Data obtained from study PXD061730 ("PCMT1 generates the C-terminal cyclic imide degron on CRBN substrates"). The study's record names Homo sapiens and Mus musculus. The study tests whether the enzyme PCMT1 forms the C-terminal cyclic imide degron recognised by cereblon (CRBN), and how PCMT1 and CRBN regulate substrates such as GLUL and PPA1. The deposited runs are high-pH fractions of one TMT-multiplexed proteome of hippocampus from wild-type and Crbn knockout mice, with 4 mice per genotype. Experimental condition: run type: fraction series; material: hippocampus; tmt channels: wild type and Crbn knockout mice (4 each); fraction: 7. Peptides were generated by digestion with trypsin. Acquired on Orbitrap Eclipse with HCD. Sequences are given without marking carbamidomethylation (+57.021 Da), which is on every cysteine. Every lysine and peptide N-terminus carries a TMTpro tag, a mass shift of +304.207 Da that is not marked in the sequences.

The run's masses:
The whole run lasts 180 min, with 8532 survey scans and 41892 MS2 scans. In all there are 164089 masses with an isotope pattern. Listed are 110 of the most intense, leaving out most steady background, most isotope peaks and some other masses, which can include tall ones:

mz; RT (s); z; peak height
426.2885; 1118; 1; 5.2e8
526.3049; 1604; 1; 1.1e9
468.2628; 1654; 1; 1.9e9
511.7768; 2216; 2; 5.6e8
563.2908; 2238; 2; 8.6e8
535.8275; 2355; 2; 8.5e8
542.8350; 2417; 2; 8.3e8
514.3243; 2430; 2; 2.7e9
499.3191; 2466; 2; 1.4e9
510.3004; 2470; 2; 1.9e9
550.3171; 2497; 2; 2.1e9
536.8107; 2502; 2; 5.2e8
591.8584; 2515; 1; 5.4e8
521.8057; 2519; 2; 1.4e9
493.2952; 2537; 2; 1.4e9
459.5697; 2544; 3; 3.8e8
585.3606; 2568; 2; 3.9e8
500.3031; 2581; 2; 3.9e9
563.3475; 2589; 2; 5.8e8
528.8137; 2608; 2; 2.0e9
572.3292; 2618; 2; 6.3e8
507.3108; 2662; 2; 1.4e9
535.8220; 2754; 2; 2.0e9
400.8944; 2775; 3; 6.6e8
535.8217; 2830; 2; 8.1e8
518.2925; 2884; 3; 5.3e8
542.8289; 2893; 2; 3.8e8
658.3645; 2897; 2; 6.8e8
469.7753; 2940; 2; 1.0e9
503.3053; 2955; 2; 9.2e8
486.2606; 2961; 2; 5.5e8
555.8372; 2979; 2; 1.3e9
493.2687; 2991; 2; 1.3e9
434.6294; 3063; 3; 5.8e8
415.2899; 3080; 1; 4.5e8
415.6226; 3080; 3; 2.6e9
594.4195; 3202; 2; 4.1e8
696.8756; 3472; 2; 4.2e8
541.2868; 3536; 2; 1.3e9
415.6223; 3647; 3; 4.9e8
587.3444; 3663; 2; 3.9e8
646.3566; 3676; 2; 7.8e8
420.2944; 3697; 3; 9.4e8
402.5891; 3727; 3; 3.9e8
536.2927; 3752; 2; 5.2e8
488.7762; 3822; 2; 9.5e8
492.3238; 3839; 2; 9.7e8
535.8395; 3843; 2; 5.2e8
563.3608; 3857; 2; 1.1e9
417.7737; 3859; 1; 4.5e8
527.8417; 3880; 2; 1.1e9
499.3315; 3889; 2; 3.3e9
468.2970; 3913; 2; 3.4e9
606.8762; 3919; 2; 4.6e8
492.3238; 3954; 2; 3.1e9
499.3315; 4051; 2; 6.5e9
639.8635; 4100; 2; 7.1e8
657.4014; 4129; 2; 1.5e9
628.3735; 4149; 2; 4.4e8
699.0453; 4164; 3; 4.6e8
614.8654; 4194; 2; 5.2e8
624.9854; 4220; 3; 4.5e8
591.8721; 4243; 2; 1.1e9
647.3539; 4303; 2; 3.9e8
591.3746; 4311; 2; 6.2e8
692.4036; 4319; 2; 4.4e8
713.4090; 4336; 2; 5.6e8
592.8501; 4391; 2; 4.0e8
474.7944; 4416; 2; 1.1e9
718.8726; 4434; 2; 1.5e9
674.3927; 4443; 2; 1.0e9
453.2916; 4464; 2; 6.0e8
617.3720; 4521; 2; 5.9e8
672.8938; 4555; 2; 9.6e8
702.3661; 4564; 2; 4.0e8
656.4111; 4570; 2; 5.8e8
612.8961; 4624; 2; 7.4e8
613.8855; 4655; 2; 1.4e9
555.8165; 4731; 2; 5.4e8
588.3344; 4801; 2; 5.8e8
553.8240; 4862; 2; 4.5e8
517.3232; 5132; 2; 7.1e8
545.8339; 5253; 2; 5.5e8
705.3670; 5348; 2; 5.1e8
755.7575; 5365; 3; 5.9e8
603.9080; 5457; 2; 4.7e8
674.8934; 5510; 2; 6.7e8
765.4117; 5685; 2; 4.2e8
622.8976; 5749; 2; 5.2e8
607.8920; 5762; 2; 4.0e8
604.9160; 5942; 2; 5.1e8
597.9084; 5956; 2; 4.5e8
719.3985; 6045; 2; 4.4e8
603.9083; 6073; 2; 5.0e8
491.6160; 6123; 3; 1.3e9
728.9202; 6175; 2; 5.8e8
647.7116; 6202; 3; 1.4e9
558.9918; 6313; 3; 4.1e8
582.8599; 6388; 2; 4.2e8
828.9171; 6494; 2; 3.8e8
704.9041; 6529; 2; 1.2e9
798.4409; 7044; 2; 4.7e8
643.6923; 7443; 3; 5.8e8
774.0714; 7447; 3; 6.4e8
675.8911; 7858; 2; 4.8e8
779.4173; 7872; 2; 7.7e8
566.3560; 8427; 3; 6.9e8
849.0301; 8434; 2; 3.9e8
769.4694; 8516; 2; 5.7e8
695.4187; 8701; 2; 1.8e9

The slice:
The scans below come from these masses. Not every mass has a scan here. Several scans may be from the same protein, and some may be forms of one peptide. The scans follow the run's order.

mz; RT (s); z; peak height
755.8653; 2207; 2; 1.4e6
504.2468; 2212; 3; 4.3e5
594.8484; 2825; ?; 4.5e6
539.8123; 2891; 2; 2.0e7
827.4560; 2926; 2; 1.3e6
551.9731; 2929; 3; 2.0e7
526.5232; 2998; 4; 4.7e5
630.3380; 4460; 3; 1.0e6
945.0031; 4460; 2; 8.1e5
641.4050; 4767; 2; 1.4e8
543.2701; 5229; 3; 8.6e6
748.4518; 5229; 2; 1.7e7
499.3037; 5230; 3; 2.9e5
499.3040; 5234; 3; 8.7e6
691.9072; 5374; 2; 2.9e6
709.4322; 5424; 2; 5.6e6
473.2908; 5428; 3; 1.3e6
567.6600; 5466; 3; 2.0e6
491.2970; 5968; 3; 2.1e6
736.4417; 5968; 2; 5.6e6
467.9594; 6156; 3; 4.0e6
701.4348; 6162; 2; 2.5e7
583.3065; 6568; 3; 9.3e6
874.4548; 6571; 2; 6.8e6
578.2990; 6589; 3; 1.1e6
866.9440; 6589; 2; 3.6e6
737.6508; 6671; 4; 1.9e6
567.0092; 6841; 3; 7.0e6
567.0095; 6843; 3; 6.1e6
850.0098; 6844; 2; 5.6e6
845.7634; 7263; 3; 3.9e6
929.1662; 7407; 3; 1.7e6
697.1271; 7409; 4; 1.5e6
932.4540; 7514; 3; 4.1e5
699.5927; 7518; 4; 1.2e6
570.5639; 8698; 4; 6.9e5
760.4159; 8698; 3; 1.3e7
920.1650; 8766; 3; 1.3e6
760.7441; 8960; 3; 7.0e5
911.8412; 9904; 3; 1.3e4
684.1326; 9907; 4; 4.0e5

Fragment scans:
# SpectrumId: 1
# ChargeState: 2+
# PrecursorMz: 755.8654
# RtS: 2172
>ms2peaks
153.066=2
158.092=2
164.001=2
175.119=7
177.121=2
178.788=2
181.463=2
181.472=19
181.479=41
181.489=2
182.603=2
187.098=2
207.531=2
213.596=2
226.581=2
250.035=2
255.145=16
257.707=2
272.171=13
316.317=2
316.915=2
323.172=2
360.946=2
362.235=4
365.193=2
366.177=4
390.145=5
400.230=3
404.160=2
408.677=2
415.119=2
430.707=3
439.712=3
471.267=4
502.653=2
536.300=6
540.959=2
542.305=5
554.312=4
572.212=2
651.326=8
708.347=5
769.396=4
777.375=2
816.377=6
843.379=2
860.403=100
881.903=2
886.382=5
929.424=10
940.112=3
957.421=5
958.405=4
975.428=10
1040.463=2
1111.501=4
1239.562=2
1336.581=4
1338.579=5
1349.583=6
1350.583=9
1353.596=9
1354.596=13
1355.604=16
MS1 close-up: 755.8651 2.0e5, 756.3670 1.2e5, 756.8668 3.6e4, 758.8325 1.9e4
Fragment matches: 158.09 y1-NH3; 175.12 y1; 255.15 y2-NH3; 272.17 y2; 362.24 b1; 390.15 int. GCTA; 400.23 y3; 404.16 int. CTAA; 430.71 y8^2; 471.27 y4; 536.30 b3; 542.31 y5; 651.33 b4; 708.35 b5; 843.38 y8-NH3; 860.40 y8; 957.42 y9-H2O; 958.41 y9-NH3; 975.43 y9; 1040.46 b8; 1111.50 b9; 1239.56 b10
Proposed peptide: GSSN(deam)GCTAAQPR
How sure: 99%

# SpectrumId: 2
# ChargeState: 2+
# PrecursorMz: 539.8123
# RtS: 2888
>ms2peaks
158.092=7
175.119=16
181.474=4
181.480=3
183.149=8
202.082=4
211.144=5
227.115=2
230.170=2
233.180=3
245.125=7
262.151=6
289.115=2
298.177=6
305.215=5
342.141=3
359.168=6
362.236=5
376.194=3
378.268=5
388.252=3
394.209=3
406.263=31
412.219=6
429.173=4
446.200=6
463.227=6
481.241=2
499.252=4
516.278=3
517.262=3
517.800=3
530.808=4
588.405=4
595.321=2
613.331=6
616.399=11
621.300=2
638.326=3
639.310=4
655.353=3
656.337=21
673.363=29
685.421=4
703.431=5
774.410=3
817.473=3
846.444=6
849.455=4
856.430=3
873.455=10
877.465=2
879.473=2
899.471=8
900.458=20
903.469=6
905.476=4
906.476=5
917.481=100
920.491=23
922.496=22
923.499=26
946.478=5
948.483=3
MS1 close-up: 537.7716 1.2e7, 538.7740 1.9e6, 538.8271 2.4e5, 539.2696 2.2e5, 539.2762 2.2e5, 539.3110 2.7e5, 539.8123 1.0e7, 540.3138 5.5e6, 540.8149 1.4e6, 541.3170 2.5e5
Fragment matches: 158.09 y1-NH3; 175.12 y1; 245.13 y2-NH3; 262.15 y2; 289.12 int. SNS; 298.18 int. PLS; 305.22 intact tag; 359.17 y3-NH3; 376.19 y3; 378.27 a1; 406.26 b1; 412.22 int. PLSN; 446.20 y4-NH3; 463.23 y4; 499.25 int. PLSNS; 530.81 precursor-H2O^2; 588.41 a3; 616.40 b3; 655.35 y6-H2O; 656.34 y6-NH3; 673.36 y6; 685.42 b4-H2O; 703.43 b4; 817.47 b5
Proposed peptide: TPLSNSR
How sure: 99%

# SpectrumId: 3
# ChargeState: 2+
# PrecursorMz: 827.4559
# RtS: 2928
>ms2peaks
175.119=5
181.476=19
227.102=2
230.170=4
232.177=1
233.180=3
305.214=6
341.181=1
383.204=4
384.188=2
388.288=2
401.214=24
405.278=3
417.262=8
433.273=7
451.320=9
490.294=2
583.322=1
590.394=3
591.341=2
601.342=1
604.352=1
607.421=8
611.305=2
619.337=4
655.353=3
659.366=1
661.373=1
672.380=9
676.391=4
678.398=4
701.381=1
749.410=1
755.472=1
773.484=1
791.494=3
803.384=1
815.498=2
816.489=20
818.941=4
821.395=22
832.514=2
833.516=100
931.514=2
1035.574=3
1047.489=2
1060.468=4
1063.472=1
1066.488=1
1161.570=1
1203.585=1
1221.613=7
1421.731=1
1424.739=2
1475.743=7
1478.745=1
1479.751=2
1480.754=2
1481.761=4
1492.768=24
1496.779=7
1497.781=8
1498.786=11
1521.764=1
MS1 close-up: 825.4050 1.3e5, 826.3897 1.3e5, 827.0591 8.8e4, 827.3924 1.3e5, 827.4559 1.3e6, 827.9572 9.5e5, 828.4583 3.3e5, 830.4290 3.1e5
Fragment matches: 227.10 int. PE; 305.21 intact tag; 383.20 int. PER; 405.28 a1; 417.26 y4^2; 433.27 b1; 451.32 y1; 490.29 b2; 590.39 y2-NH3; 591.34 a3; 607.42 y2; 619.34 b3; 803.38 b5-H2O; 815.50 y4-H2O; 816.49 y4-NH3; 818.94 precursor-NH3^2; 821.40 b5; 833.52 y4; 931.51 y5-NH3; 1035.57 y6; 1047.49 b7; 1203.59 b8
Proposed peptide: QGESDPERK
How sure: 99%

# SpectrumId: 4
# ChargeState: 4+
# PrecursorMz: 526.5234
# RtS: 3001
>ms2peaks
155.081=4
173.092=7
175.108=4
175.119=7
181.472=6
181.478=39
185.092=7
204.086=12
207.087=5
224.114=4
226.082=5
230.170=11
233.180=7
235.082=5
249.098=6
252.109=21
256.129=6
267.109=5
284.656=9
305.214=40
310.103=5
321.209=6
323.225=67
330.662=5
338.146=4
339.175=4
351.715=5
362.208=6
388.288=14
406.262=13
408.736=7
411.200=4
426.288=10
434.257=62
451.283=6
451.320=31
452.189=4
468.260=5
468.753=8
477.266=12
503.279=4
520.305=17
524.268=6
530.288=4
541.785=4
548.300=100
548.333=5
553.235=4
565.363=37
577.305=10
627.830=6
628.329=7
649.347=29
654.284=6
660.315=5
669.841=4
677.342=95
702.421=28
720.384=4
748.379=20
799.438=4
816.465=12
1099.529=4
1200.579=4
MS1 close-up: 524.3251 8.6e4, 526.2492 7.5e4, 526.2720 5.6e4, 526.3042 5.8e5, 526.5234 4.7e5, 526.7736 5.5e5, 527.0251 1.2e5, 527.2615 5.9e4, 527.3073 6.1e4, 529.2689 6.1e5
Fragment matches: 155.08 int. AT-H2O; 173.09 int. AT; 224.11 int. HN-CO; 249.10 int. EH-H2O; 252.11 int. HN; 267.11 int. EH; 305.21 intact tag; 338.15 int. AEH; 351.72 y3^2; 406.26 a1; 408.74 y4^2; 434.26 b1; 451.32 y1; 452.19 int. AEHN; 468.75 y5-NH3^2; 477.27 y5^2; 520.31 a2; 530.29 b2-H2O; 541.79 y6^2; 548.30 b2; 548.33 y2-NH3; 565.36 y2; 577.31 y7^2; 627.83 y8^2; 628.33 y8^2 iso1; 649.35 a3; 660.32 b3-NH3; 669.84 y9-NH3^2; 677.34 b3; 702.42 y3; 720.38 a4; 748.38 b4; 799.44 y4-NH3; 816.47 y4
Proposed peptide: ENEATTAEHNHNK
How sure: 99%

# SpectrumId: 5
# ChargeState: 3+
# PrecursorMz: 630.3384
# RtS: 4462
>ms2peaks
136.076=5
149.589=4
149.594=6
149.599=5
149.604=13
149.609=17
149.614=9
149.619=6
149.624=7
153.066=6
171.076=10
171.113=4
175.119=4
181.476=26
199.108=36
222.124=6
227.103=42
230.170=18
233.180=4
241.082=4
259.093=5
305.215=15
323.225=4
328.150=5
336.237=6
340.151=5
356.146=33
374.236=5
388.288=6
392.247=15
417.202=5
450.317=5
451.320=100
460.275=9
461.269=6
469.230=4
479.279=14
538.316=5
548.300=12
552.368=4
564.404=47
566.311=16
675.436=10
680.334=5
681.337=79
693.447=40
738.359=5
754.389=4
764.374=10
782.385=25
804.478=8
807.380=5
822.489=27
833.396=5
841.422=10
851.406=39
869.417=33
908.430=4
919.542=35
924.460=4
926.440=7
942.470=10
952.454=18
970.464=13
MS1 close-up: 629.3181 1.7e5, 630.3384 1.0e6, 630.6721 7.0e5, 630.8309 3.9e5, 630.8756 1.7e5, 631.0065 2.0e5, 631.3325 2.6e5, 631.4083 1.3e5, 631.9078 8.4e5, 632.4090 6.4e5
Fragment matches: 171.11 int. TP-CO; 199.11 int. TP; 227.10 int. PE; 241.08 int. EE-H2O; 259.09 int. EE; 305.22 intact tag; 328.15 int. TPE; 356.15 int. PEE; 392.25 b1; 451.32 y1; 460.28 y5^2; 461.27 b2-H2O; 469.23 int. PEEL; 479.28 b2; 538.32 a3; 548.30 b3-H2O; 564.40 y2; 566.31 b3; 675.44 y3-H2O; 681.34 b4; 693.45 y3; 754.39 a5; 764.37 b5-H2O; 782.39 b5; 804.48 y4-H2O; 822.49 y4; 841.42 a6; 851.41 b6-H2O; 869.42 b6; 919.54 y5; 942.47 a7; 952.45 b7-H2O; 970.46 b7
Proposed peptide: SSSDTSTPEELK
How sure: 99%

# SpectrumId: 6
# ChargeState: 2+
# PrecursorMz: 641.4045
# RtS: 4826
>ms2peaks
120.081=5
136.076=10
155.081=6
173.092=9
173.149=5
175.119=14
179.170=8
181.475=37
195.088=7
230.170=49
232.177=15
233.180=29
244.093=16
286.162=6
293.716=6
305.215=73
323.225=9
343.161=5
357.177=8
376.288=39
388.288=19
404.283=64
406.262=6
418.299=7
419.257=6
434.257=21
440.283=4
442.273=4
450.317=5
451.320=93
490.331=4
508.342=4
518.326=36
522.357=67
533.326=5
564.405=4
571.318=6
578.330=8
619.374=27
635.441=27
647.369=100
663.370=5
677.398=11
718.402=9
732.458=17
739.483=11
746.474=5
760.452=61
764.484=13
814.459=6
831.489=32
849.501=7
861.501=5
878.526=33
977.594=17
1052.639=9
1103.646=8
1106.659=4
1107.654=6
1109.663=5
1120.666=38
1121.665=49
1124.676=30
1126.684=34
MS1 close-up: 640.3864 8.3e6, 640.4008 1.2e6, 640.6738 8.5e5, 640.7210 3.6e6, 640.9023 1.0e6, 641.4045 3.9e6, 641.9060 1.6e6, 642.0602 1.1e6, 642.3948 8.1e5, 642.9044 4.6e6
Fragment matches: 305.22 intact tag; 376.29 a1; 404.28 b1; 451.32 y1; 533.33 b2; 564.41 y2; 718.40 b5; 732.46 y5-NH3; 831.49 b6; 861.50 y6-NH3; 878.53 y6
Proposed peptide: VEAGGLK
How sure: 70%

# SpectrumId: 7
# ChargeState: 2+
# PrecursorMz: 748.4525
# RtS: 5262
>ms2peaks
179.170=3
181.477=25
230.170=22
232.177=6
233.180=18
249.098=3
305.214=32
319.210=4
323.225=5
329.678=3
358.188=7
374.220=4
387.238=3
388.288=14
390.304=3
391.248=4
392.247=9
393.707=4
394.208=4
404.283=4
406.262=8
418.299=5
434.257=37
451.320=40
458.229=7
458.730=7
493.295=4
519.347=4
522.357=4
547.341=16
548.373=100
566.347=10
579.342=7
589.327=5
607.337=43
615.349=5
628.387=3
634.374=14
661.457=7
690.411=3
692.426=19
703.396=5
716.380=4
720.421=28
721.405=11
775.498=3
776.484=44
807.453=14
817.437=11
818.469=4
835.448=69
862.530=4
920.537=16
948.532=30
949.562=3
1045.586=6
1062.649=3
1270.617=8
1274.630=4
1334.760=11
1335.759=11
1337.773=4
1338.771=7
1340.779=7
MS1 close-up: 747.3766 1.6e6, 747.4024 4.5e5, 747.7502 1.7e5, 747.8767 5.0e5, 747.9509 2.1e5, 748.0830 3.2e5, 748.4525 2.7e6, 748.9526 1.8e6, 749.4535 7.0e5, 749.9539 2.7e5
Fragment matches: 305.21 intact tag; 406.26 a1; 434.26 b1; 451.32 y1; 519.35 a2; 547.34 b2; 548.37 y2; 634.37 b3; 661.46 y3; 703.40 b4-H2O; 721.41 b4; 775.50 y4; 807.45 a5; 817.44 b5-H2O; 835.45 b5; 862.53 y5; 920.54 a6; 948.53 b6; 949.56 y6; 1045.59 b7; 1062.65 y7
Proposed peptide: ELSSNIPK
How sure: 95%

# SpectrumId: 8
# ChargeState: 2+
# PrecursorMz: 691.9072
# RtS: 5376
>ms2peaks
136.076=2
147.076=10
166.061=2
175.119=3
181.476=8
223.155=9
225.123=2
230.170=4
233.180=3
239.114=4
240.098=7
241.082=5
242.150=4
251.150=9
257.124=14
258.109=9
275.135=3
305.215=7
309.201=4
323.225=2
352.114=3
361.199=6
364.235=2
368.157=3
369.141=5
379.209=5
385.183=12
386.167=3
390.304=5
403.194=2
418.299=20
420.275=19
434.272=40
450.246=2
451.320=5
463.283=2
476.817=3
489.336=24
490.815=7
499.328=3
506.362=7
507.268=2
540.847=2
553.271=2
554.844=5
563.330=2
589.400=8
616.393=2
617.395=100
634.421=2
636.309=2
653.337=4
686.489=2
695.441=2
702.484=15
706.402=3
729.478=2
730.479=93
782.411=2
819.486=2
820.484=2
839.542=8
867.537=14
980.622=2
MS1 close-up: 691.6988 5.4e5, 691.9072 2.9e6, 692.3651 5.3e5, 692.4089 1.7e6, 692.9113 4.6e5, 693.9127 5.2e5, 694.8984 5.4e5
Fragment matches: 147.08 y1; 223.16 int. IH-CO; 242.15 int. QI; 251.15 int. IH; 257.12 y2-H2O; 258.11 y2-NH3; 275.14 y2; 305.22 intact tag; 364.24 int. IHI; 379.21 int. QIH; 385.18 y3-H2O; 386.17 y3-NH3; 390.30 a1; 403.19 y3; 418.30 b1; 434.27 b5^2; 450.25 int. AQIH; 489.34 b2; 490.82 b6^2; 507.27 int. HIQQ; 554.84 b7^2; 589.40 a3; 617.40 b3; 636.31 y5-NH3; 653.34 y5; 702.48 a4; 730.48 b4; 839.54 a5; 867.54 b5; 980.62 b6
Proposed peptide: LAQIHIQQQ
How sure: 99%

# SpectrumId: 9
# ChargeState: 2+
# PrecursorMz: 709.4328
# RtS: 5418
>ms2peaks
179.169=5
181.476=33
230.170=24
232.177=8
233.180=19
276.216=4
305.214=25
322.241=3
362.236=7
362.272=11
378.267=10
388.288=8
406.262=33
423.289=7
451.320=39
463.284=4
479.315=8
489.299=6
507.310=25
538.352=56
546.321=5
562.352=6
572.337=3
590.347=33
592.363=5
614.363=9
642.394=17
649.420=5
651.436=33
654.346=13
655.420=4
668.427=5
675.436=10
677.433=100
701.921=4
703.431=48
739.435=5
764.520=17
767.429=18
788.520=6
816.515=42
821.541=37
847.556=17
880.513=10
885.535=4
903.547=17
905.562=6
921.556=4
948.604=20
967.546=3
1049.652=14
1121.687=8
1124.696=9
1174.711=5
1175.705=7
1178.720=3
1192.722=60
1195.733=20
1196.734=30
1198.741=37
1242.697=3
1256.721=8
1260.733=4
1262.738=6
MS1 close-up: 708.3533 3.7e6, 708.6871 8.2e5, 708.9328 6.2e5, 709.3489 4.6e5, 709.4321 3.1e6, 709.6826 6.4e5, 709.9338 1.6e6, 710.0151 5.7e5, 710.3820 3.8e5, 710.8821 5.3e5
Fragment matches: 305.21 intact tag; 378.27 a1; 406.26 b1; 451.32 y1; 479.32 a2; 489.30 b2-H2O; 507.31 b2; 538.35 y2; 590.35 b3-CH4SO; 651.44 y3; 654.35 b3; 677.43 precursor-CH4SO^2; 703.43 b4-CH4SO; 739.44 a4; 764.52 y4; 767.43 b4; 816.52 b5-CH4SO; 847.56 y5-CH4SO; 880.51 b5; 903.55 b6-CH4SO; 948.60 y6-CH4SO; 967.55 b6
Proposed peptide: TTM(ox)LLSK
How sure: 99%

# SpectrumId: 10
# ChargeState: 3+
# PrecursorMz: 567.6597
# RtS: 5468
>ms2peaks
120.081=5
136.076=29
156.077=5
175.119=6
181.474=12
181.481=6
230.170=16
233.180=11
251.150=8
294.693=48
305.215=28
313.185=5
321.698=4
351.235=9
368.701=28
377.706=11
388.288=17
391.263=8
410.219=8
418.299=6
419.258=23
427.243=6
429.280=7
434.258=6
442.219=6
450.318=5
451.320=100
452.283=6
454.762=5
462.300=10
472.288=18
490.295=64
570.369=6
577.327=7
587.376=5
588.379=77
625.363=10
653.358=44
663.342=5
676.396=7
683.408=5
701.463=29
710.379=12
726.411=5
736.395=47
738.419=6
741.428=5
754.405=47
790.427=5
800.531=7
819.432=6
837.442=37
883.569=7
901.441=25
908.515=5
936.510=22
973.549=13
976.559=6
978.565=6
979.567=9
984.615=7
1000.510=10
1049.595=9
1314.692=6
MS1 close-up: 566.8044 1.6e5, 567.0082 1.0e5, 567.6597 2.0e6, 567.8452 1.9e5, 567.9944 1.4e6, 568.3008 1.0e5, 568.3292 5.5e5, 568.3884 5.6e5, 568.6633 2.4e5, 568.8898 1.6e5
Fragment matches: 136.08 imm Y; 251.15 int. LH; 294.69 y2^2; 305.22 intact tag; 351.24 y3^2; 391.26 a1; 419.26 b1; 451.32 y1; 462.30 a2; 472.29 b2-H2O; 490.30 b2; 570.37 y2-H2O; 588.38 y2; 625.36 a3; 653.36 b3; 701.46 y3; 726.41 a4; 736.40 b4-H2O; 754.41 b4; 800.53 y4; 837.44 b5-CH4SO; 883.57 y5-CH4SO; 901.44 b5; 936.51 b6-CH4SO; 984.62 y6-CH4SO; 1000.51 b6; 1049.60 b7-CH4SO
Proposed peptide: NAYTM(ox)VLHK
How sure: 99%

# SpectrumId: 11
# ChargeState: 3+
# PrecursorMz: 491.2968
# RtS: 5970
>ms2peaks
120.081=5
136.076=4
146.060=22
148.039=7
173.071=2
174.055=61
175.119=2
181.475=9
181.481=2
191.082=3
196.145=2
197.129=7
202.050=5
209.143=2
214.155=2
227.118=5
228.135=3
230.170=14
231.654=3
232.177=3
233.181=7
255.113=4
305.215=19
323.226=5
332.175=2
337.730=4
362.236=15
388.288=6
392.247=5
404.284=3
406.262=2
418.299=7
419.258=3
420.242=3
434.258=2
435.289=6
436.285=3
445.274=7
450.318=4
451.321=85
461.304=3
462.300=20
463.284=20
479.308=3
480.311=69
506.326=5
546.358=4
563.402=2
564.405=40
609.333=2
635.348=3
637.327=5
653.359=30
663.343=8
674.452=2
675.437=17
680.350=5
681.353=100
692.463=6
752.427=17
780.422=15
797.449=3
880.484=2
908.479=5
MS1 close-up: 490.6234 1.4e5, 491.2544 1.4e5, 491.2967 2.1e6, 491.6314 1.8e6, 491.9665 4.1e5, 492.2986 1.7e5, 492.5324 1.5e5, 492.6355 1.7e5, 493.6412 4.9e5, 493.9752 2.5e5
Fragment matches: 228.14 int. VQ; 305.22 intact tag; 362.24 b1; 435.29 a2; 445.27 b2-H2O; 451.32 y1; 463.28 b2; 564.41 y2; 653.36 a3; 663.34 b3-H2O; 674.45 y3-H2O; 675.44 y3-NH3; 681.35 b3; 692.46 y3; 752.43 a4; 780.42 b4; 880.48 a5; 908.48 b5
Proposed peptide: GTW(diox)VQLK
How sure: 90%

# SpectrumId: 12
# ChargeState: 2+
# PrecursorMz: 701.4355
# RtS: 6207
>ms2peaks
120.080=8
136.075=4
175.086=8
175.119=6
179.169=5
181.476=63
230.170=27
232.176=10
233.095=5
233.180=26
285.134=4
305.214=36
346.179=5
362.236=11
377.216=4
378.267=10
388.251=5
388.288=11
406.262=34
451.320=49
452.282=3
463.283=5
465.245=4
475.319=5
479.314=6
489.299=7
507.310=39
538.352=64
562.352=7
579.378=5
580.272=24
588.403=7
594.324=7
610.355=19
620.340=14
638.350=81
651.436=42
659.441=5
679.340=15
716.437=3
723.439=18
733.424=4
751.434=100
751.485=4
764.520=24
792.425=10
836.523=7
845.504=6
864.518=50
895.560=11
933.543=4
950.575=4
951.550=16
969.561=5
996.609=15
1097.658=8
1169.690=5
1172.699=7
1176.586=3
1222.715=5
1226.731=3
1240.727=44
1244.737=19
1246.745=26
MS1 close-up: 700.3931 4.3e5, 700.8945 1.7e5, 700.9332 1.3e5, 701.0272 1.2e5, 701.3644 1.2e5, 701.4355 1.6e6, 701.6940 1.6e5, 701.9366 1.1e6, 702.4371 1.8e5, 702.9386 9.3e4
Against scan 9, this peptide measures about 15.99 Da lighter. The peaks in common include that scan's b1, b2, y1, y2, y3 and y4. Shifted by that mass: scan 9's b3 to 638.35, b4 to 751.43, b5 to 864.52, b6 to 951.55.
Fragment matches: 233.10 int. TM; 305.21 intact tag; 346.18 int. TML; 378.27 a1; 406.26 b1; 451.32 y1; 479.31 a2; 489.30 b2-H2O; 507.31 b2; 538.35 y2; 610.36 a3; 620.34 b3-H2O; 638.35 b3; 651.44 y3; 723.44 a4; 733.42 b4-H2O; 751.43 b4; 764.52 y4; 836.52 a5; 864.52 b5; 895.56 y5; 933.54 b6-H2O; 951.55 b6; 996.61 y6
Proposed peptide: TTMLLSK
How sure: 99%

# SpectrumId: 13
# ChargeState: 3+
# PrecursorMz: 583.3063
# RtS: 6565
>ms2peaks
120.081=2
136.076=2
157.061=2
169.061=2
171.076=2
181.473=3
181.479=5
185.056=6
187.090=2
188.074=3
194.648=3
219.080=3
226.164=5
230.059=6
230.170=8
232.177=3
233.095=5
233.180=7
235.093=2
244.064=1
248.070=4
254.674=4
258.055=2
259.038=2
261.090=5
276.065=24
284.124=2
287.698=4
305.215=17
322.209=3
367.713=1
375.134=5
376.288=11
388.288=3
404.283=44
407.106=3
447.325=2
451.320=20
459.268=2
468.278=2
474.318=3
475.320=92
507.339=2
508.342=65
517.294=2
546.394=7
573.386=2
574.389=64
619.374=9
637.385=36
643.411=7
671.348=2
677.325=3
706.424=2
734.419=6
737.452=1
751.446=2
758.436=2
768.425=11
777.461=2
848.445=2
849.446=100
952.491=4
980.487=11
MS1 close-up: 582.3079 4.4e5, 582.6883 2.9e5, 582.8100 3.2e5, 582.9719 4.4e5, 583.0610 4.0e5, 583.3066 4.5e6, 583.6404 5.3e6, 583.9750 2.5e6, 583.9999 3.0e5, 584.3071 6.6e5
Fragment matches: 226.16 y1^2; 233.10 int. ME-CO; 248.07 int. CD-CO; 254.67 y2^2; 261.09 int. ME; 276.07 int. CD; 305.22 intact tag; 375.13 int. VCD; 376.29 a1; 404.28 b1; 407.11 int. CDM; 447.33 a2; 451.32 y1; 475.32 b2; 508.34 y2; 546.39 a3; 574.39 b3; 619.37 y3-H2O; 637.39 y3; 706.42 a4; 734.42 b4; 768.43 y4; 849.45 b5; 952.49 a6; 980.49 b6
Proposed peptide: VAVCDMMEGK
How sure: 99%

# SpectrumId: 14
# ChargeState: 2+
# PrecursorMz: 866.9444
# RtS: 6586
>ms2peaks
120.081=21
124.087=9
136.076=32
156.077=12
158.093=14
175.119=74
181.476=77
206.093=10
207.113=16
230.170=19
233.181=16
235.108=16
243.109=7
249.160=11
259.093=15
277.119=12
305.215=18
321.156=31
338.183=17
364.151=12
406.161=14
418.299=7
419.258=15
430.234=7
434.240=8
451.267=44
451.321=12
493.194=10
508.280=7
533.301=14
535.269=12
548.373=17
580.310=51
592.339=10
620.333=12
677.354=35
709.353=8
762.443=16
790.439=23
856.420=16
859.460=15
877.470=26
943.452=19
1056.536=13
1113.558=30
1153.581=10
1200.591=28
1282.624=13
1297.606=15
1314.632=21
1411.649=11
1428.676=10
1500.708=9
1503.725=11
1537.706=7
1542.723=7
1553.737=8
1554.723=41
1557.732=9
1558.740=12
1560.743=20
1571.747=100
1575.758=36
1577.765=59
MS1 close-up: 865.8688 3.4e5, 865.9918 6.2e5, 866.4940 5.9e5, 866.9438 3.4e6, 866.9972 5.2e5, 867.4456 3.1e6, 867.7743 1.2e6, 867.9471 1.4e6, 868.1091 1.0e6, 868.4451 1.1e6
Fragment matches: 120.08 imm F; 136.08 imm Y; 158.09 y1-NH3; 175.12 y1; 207.11 int. SF-CO; 235.11 int. SF; 259.09 int. EE; 277.12 int. FE; 305.22 intact tag; 321.16 y2-NH3; 338.18 y2; 364.15 int. SFE; 406.16 int. FEE; 419.26 b1; 434.24 y3-NH3; 451.27 y3; 493.19 int. SFEE; 533.30 b2; 580.31 y4; 592.34 a3; 620.33 b3; 677.35 b4; 709.35 y5; 762.44 a5; 790.44 b5; 856.42 y6; 859.46 b6-H2O; 877.47 b6; 943.45 y7; 1056.54 y8; 1113.56 y9; 1153.58 b8; 1200.59 y10; 1282.62 b9; 1297.61 y11-NH3; 1314.63 y11
Proposed peptide: NNSGLSFEELYR
How sure: 99%

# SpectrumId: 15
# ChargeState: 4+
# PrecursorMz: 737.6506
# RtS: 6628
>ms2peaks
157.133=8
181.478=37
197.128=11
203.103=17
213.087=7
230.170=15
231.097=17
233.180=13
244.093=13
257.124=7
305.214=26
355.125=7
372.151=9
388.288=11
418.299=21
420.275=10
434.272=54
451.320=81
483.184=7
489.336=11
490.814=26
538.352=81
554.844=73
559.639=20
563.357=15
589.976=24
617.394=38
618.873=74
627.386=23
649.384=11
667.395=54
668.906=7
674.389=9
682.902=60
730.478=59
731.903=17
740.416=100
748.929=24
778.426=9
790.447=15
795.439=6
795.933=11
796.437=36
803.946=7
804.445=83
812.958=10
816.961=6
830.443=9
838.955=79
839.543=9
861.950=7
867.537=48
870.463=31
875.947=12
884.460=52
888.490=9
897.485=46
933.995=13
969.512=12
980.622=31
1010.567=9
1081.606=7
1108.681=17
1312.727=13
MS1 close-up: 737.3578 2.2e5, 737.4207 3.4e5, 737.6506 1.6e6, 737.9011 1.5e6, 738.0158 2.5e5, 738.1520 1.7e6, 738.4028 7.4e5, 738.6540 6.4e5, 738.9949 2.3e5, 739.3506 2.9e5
Against scan 8, the neutral mass is about 1564.77 Da heavier. Recurring here: that scan's b2, b3, b4, b5, b5^2, b6, b6^2 and b7^2.
Fragment matches: 203.10 int. TE-CO; 213.09 int. TE-H2O; 231.10 int. TE; 244.09 int. QD; 257.12 int. QQ; 305.21 intact tag; 372.15 int. QQD; 418.30 b1; 434.27 b5^2; 451.32 y1; 489.34 b2; 490.81 b6^2; 538.35 y2; 554.84 b7^2; 617.39 b3; 618.87 b8^2; 649.38 y3-H2O; 667.40 y3; 674.39 b9-NH3^2; 682.90 b9^2; 730.48 b4; 731.90 b10-NH3^2; 740.42 b10^2; 778.43 y4-H2O; 795.44 b11-H2O^2; 795.93 b11-NH3^2; 796.44 y4; 804.45 b11^2; 839.54 a5; 867.54 b5; 875.95 b12-NH3^2; 884.46 b12^2; 897.49 y5; 934.00 b13^2; 969.51 b14^2; 980.62 b6; 1010.57 y6; 1081.61 y7; 1108.68 b7
Proposed peptide: LAQIHIQQQDQCVAITEESK
How sure: 99%

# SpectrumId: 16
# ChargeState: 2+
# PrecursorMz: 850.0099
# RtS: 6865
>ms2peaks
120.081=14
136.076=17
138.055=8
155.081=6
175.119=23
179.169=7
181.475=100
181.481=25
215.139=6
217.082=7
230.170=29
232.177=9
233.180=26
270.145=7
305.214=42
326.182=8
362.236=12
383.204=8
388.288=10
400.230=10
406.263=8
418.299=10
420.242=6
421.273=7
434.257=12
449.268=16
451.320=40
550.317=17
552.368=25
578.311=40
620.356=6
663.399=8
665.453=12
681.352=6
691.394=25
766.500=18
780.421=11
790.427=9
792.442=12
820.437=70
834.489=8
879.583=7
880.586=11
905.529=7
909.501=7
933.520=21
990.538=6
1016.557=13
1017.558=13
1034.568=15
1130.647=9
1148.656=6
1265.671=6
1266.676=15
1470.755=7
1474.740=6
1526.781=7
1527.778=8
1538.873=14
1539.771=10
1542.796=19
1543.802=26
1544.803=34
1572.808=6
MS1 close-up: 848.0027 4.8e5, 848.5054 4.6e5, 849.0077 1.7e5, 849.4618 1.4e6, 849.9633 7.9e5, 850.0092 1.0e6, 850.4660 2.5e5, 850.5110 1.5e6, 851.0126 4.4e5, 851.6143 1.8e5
Fragment matches: 305.21 intact tag; 362.24 b1; 421.27 a2; 449.27 b2; 451.32 y1; 550.32 a3; 552.37 y2; 578.31 b3; 663.40 a4; 665.45 y3; 691.39 b4; 766.50 y4; 792.44 a5; 820.44 b5; 879.58 y5; 905.53 a6; 933.52 b6; 1016.56 b7-H2O; 1017.56 b7-H2O iso1; 1034.57 b7
Proposed peptide: GSELEITLTK
How sure: 99%

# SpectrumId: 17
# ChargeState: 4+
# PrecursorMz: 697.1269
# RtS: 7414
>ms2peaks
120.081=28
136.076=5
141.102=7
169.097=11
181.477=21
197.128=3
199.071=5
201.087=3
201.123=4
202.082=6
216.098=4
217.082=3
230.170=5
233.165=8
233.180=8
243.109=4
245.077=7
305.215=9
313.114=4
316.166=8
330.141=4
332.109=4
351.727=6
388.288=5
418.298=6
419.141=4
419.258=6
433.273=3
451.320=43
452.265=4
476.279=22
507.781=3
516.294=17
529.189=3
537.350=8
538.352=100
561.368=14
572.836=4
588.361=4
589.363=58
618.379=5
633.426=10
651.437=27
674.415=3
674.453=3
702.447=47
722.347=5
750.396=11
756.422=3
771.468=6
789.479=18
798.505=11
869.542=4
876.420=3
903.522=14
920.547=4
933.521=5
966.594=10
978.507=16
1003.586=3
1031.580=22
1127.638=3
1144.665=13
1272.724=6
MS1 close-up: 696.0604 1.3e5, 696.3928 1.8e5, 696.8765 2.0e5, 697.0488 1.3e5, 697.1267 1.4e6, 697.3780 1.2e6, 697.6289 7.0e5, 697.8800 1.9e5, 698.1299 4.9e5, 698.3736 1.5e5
Fragment matches: 120.08 imm F; 141.10 int. PA-CO; 169.10 int. PA; 199.07 int. SE-H2O; 201.12 int. LS; 202.08 int. SN; 216.10 int. QS; 217.08 int. SE; 243.11 int. NQ; 245.08 int. ED; 305.22 intact tag; 316.17 int. PAF; 330.14 int. SNQ; 332.11 int. SED; 419.14 int. SSED; 419.26 b1; 451.32 y1; 476.28 b2; 538.35 y2; 561.37 a3; 589.36 b3; 633.43 y3-H2O; 651.44 y3; 674.45 a4; 702.45 b4; 771.47 b5-H2O; 789.48 b5; 798.51 y4; 869.54 y5; 903.52 b6; 966.59 y6; 1003.59 a7; 1031.58 b7; 1127.64 b8-NH3; 1144.67 b8; 1272.72 b9
Proposed peptide: NGLLSNQLQSSEDEPAFISK
How sure: 99%

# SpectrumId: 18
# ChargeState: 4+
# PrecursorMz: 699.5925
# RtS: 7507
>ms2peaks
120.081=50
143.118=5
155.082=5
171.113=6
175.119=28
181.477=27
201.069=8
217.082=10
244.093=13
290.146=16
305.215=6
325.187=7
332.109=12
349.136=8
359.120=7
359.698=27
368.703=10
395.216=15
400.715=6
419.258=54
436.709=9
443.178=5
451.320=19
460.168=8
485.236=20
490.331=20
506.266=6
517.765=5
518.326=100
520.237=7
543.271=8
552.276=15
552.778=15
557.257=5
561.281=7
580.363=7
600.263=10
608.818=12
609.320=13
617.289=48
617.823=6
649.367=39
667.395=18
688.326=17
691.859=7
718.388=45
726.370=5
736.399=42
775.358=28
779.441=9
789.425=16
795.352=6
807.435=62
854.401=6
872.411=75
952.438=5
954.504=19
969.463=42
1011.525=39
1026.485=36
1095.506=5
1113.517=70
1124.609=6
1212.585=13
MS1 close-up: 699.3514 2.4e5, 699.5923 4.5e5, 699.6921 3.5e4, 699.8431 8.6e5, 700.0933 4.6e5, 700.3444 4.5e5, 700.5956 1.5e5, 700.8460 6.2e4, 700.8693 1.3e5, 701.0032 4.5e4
Fragment matches: 120.08 imm F; 143.12 int. GL-CO; 155.08 int. GP; 171.11 int. GL; 175.12 y1; 217.08 int. TD; 244.09 int. DQ; 290.15 y2; 305.22 intact tag; 332.11 int. TDD; 359.12 int. DDQ; 419.26 b1; 436.71 y8^2; 443.18 int. PTED; 460.17 int. TDDQ; 485.24 y9^2; 490.33 a2; 518.33 b2; 520.24 y4; 557.26 y11^2; 600.26 y5-NH3; 617.29 y5; 649.37 b3; 688.33 y6; 718.39 b4-H2O; 736.40 b4; 775.36 y7; 779.44 a5; 789.43 b5-H2O; 807.44 b5; 854.40 y8-H2O; 872.41 y8; 952.44 y9-NH3; 954.50 b6; 969.46 y9; 1011.53 b7; 1026.49 y10; 1095.51 y11-H2O; 1113.52 y11; 1124.61 b8; 1212.59 y12
Proposed peptide: NVMSAFGLTDDQVSGPPSAPTEDR
How sure: 99%

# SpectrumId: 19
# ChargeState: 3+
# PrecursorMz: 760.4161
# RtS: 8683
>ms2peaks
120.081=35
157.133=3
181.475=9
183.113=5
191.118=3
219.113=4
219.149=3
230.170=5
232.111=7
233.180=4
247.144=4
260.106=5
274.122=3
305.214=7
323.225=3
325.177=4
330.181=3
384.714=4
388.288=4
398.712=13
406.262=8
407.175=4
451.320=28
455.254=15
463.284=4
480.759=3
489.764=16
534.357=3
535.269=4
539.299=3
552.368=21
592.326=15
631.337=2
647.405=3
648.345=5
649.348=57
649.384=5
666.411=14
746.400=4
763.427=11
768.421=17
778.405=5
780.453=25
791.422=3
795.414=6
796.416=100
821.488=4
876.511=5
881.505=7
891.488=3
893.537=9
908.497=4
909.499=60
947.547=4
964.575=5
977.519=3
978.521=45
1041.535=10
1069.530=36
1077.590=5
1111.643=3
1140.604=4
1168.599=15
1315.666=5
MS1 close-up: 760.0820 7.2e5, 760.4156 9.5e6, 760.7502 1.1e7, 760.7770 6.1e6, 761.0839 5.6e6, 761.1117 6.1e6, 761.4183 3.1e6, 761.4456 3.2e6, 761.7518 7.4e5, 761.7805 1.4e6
Fragment matches: 120.08 imm F; 191.12 int. FA-CO; 219.11 int. FA; 219.15 int. VF-CO; 232.11 int. CV-CO; 247.14 int. VF; 260.11 int. CV; 274.12 int. LC; 305.21 intact tag; 406.26 b1; 407.18 int. CVF; 451.32 y1; 463.28 b2; 534.36 y2-H2O; 552.37 y2; 592.33 b3; 631.34 b4-H2O; 649.35 b4; 649.38 y3-NH3; 666.41 y3; 763.43 y4-NH3; 768.42 a5; 778.41 b5-H2O; 780.45 y4; 796.42 b5; 876.51 y5-NH3; 881.51 a6; 891.49 b6-H2O; 893.54 y5; 909.50 b6; 947.55 y6-NH3; 964.58 y6; 1041.54 a7; 1069.53 b7; 1111.64 y7; 1140.60 a8; 1168.60 b8; 1315.67 b9
Proposed peptide: TGEGFLCVFAINNTK
How sure: 99%

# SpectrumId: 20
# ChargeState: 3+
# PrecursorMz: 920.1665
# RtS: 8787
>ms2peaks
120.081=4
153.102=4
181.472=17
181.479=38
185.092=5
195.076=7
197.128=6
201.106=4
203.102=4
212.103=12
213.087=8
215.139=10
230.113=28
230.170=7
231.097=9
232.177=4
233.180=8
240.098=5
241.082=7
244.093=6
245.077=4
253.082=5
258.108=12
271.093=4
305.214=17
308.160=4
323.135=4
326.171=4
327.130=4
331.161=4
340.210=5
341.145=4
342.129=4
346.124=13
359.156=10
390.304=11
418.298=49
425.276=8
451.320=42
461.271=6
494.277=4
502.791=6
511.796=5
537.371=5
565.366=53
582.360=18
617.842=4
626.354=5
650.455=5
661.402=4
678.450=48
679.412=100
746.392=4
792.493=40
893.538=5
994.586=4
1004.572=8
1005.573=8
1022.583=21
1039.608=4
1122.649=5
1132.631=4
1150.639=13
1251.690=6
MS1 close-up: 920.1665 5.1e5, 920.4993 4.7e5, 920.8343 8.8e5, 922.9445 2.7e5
Fragment matches: 120.08 imm F; 197.13 int. IT-H2O; 203.10 int. ET-CO; 212.10 int. TQ-H2O; 213.09 int. ET-H2O; 215.14 int. IT; 230.11 int. TQ; 231.10 int. ET; 240.10 int. QE-H2O; 244.09 int. NE; 245.08 int. ED; 258.11 int. QE; 305.21 intact tag; 326.17 int. DIP; 331.16 int. TQT; 340.21 y3^2; 341.15 int. ETQ-H2O; 346.12 int. TED; 359.16 int. ETQ; 390.30 a1; 418.30 b1; 451.32 y1; 537.37 a2; 565.37 b2; 582.36 y2; 650.46 a3; 661.40 y3-H2O; 678.45 b3; 679.41 y3; 792.49 b4; 994.59 a6; 1004.57 b6-H2O; 1005.57 b6-H2O iso1; 1022.58 b6; 1122.65 a7; 1132.63 b7-H2O; 1150.64 b7; 1251.69 b8
Proposed peptide: LFLNETQTQEITEDIPMK
How sure: 99%

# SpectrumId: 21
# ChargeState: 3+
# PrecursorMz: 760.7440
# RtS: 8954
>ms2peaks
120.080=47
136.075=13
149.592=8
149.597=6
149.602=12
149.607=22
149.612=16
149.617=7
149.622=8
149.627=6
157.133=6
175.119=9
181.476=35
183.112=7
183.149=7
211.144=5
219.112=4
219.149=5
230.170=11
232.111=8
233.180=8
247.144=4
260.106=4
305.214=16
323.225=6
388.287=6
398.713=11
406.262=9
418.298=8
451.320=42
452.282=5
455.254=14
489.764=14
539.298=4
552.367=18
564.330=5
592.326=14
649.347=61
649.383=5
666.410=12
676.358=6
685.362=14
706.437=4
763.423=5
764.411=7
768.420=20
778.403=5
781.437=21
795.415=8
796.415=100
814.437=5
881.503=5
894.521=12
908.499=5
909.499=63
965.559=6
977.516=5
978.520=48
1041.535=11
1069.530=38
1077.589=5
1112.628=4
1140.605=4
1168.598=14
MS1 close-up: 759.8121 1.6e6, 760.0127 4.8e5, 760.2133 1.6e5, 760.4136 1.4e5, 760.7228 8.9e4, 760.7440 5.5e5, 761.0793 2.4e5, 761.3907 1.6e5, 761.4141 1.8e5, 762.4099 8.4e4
Compared with scan 19, the neutral mass is about 0.98 Da heavier. Shared peaks include that scan's b4, b5, b6, b7, b8, y1, y2 and y3. Shifted by that mass: scan 19's y4 to 781.44, y5 to 894.52, y6 to 965.56, y7 to 1112.63.
Fragment matches: 120.08 imm F; 219.11 int. FA; 219.15 int. VF-CO; 232.11 int. CV-CO; 247.14 int. VF; 260.11 int. CV; 305.21 intact tag; 406.26 b1; 451.32 y1; 552.37 y2; 564.33 a3; 592.33 b3; 649.35 b4; 649.38 y3-NH3; 666.41 y3; 763.42 y4-H2O; 764.41 y4-NH3; 768.42 a5; 778.40 b5-H2O; 781.44 y4; 796.42 b5; 881.50 a6; 894.52 y5; 909.50 b6; 965.56 y6; 1041.54 a7; 1069.53 b7; 1112.63 y7; 1140.61 precursor^2; 1168.60 b8
Proposed peptide: TGEGFLCVFAIN(deam)NTK
How sure: 98%

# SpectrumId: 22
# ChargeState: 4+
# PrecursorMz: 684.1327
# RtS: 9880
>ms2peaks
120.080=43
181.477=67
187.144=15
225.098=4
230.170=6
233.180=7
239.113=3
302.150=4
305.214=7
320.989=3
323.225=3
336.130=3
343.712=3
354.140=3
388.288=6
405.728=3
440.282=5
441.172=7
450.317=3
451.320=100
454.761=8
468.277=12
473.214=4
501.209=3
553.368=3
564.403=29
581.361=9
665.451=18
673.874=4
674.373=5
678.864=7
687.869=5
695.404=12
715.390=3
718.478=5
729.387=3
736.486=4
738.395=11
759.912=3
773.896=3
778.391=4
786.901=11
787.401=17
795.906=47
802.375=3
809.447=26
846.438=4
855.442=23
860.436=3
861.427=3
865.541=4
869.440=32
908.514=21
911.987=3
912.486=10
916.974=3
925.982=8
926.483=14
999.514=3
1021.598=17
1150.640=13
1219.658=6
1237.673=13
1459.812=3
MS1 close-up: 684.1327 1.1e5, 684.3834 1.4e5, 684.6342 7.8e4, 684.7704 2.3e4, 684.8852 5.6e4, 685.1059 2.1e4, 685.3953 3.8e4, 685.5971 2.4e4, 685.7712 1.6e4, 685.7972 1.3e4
Fragment matches: 120.08 imm F; 225.10 int. SH; 239.11 int. HT; 305.21 intact tag; 336.13 int. ESH-H2O; 354.14 int. ESH; 440.28 a1; 441.17 int. SHTD; 451.32 y1; 468.28 b1; 501.21 int. HTDF; 553.37 a2; 564.40 y2; 581.36 b2; 665.45 y3; 678.86 b9-H2O^2; 687.87 b9^2; 695.40 b3; 718.48 y4-H2O; 729.39 b10-H2O^2; 736.49 y4; 738.40 b10^2; 786.90 b11-H2O^2; 787.40 b11-NH3^2; 795.91 b11^2; 809.45 b4; 860.44 b12-H2O^2; 865.54 y5-H2O; 869.44 b12^2; 908.51 b5; 916.97 b13-H2O^2; 925.98 b13^2; 926.48 b13^2 iso1; 999.51 b14^2; 1021.60 b6; 1150.64 b7; 1219.66 b8-H2O; 1237.67 b8
Proposed peptide: YLNNVIESHTDFIFATIK
How sure: 99%

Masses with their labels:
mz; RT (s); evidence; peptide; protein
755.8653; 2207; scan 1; GSSN(deam)GCTAAQPR; Btbd8
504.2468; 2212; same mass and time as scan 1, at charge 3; GSSN(deam)GCTAAQPR; Btbd8
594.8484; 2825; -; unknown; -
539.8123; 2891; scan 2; TPLSNSR; Kcnd2 (or a close relative)
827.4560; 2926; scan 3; QGESDPERK; Cul3
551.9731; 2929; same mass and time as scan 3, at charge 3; QGESDPERK; Cul3
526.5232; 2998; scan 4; ENEATTAEHNHNK; Btbd8
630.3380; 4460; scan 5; SSSDTSTPEELK; Btbd8
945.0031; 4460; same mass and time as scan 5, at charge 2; SSSDTSTPEELK; Btbd8
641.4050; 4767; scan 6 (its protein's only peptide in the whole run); VEAGGLK (uncertain); SCYL1, if the peptide is right (rests on one peptide)
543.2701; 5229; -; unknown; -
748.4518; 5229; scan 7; ELSSNIPK; Btbd8
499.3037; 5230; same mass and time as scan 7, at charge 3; ELSSNIPK; Btbd8
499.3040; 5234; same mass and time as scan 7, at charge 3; ELSSNIPK; Btbd8
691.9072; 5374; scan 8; LAQIHIQQQ; Dctn3
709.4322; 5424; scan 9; TTM(ox)LLSK; Dctn3
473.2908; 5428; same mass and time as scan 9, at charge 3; TTM(ox)LLSK; Dctn3
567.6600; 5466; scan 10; NAYTM(ox)VLHK; Cul3
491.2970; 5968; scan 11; GTW(diox)VQLK; Rpl21
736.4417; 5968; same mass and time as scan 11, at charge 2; GTW(diox)VQLK; Rpl21
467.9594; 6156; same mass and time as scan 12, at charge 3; TTMLLSK; Dctn3
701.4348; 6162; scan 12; TTMLLSK; Dctn3
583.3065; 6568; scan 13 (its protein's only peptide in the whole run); VAVCDMMEGK; Ube2z (rests on one peptide)
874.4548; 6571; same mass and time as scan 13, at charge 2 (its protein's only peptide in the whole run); VAVCDMMEGK; Ube2z (rests on one peptide)
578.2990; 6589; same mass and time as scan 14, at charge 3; NNSGLSFEELYR; Cul3
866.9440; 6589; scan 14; NNSGLSFEELYR; Cul3
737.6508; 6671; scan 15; LAQIHIQQQDQCVAITEESK; Dctn3
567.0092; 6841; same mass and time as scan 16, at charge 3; GSELEITLTK; Iars1
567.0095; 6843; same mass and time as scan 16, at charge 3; GSELEITLTK; Iars1
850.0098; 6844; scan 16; GSELEITLTK; Iars1
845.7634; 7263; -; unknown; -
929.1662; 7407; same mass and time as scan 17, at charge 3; NGLLSNQLQSSEDEPAFISK; Kcnd2
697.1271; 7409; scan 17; NGLLSNQLQSSEDEPAFISK; Kcnd2
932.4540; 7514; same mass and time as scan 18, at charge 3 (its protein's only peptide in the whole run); NVMSAFGLTDDQVSGPPSAPTEDR; Tfg (rests on one peptide)
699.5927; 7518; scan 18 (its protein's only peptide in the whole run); NVMSAFGLTDDQVSGPPSAPTEDR; Tfg (rests on one peptide)
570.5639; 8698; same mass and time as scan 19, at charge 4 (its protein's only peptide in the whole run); TGEGFLCVFAINNTK; Kras (or a close relative) (rests on one peptide)
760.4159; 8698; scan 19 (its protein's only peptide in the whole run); TGEGFLCVFAINNTK; Kras (or a close relative) (rests on one peptide)
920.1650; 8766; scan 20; LFLNETQTQEITEDIPMK; Iars1
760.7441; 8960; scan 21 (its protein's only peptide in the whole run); TGEGFLCVFAIN(deam)NTK; Kras (or a close relative) (rests on one peptide)
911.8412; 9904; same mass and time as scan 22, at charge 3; YLNNVIESHTDFIFATIK; Iars1
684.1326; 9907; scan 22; YLNNVIESHTDFIFATIK; Iars1

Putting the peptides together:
- Scans 1, 4, 5 and 7: 4 peptides of BTB/POZ domain-containing protein 8 (Btbd8, D3YUB6). These scans cover residues 823-834, 1260-1271, 1450-1462 and 1550-1557 of its 1751 residues.
- Scans 2 and 17: 2 peptides of A-type voltage-gated potassium channel KCND2 (Kcnd2, Q9Z0V2). These scans cover residues 450-469 and 567-573 of its 630 residues. 1 of the peptides could also come from a close relative.
- Scans 3, 10 and 14: 3 peptides of Cullin-3 (Cul3, Q9JLV5). These scans cover residues 48-68 and 681-689 of its 768 residues.
- Scans 8, 9, 12 and 15: 3 peptides of Dynactin subunit 3 (Dctn3, Q9Z0Y1). These scans cover residues 129-148 and 157-163 of its 186 residues.
- Scans 16, 20 and 22: 3 peptides of Isoleucine--tRNA ligase, cytoplasmic (Iars1, Q8BU30). These scans cover residues 1021-1038, 1062-1071 and 1227-1244 of its 1262 residues.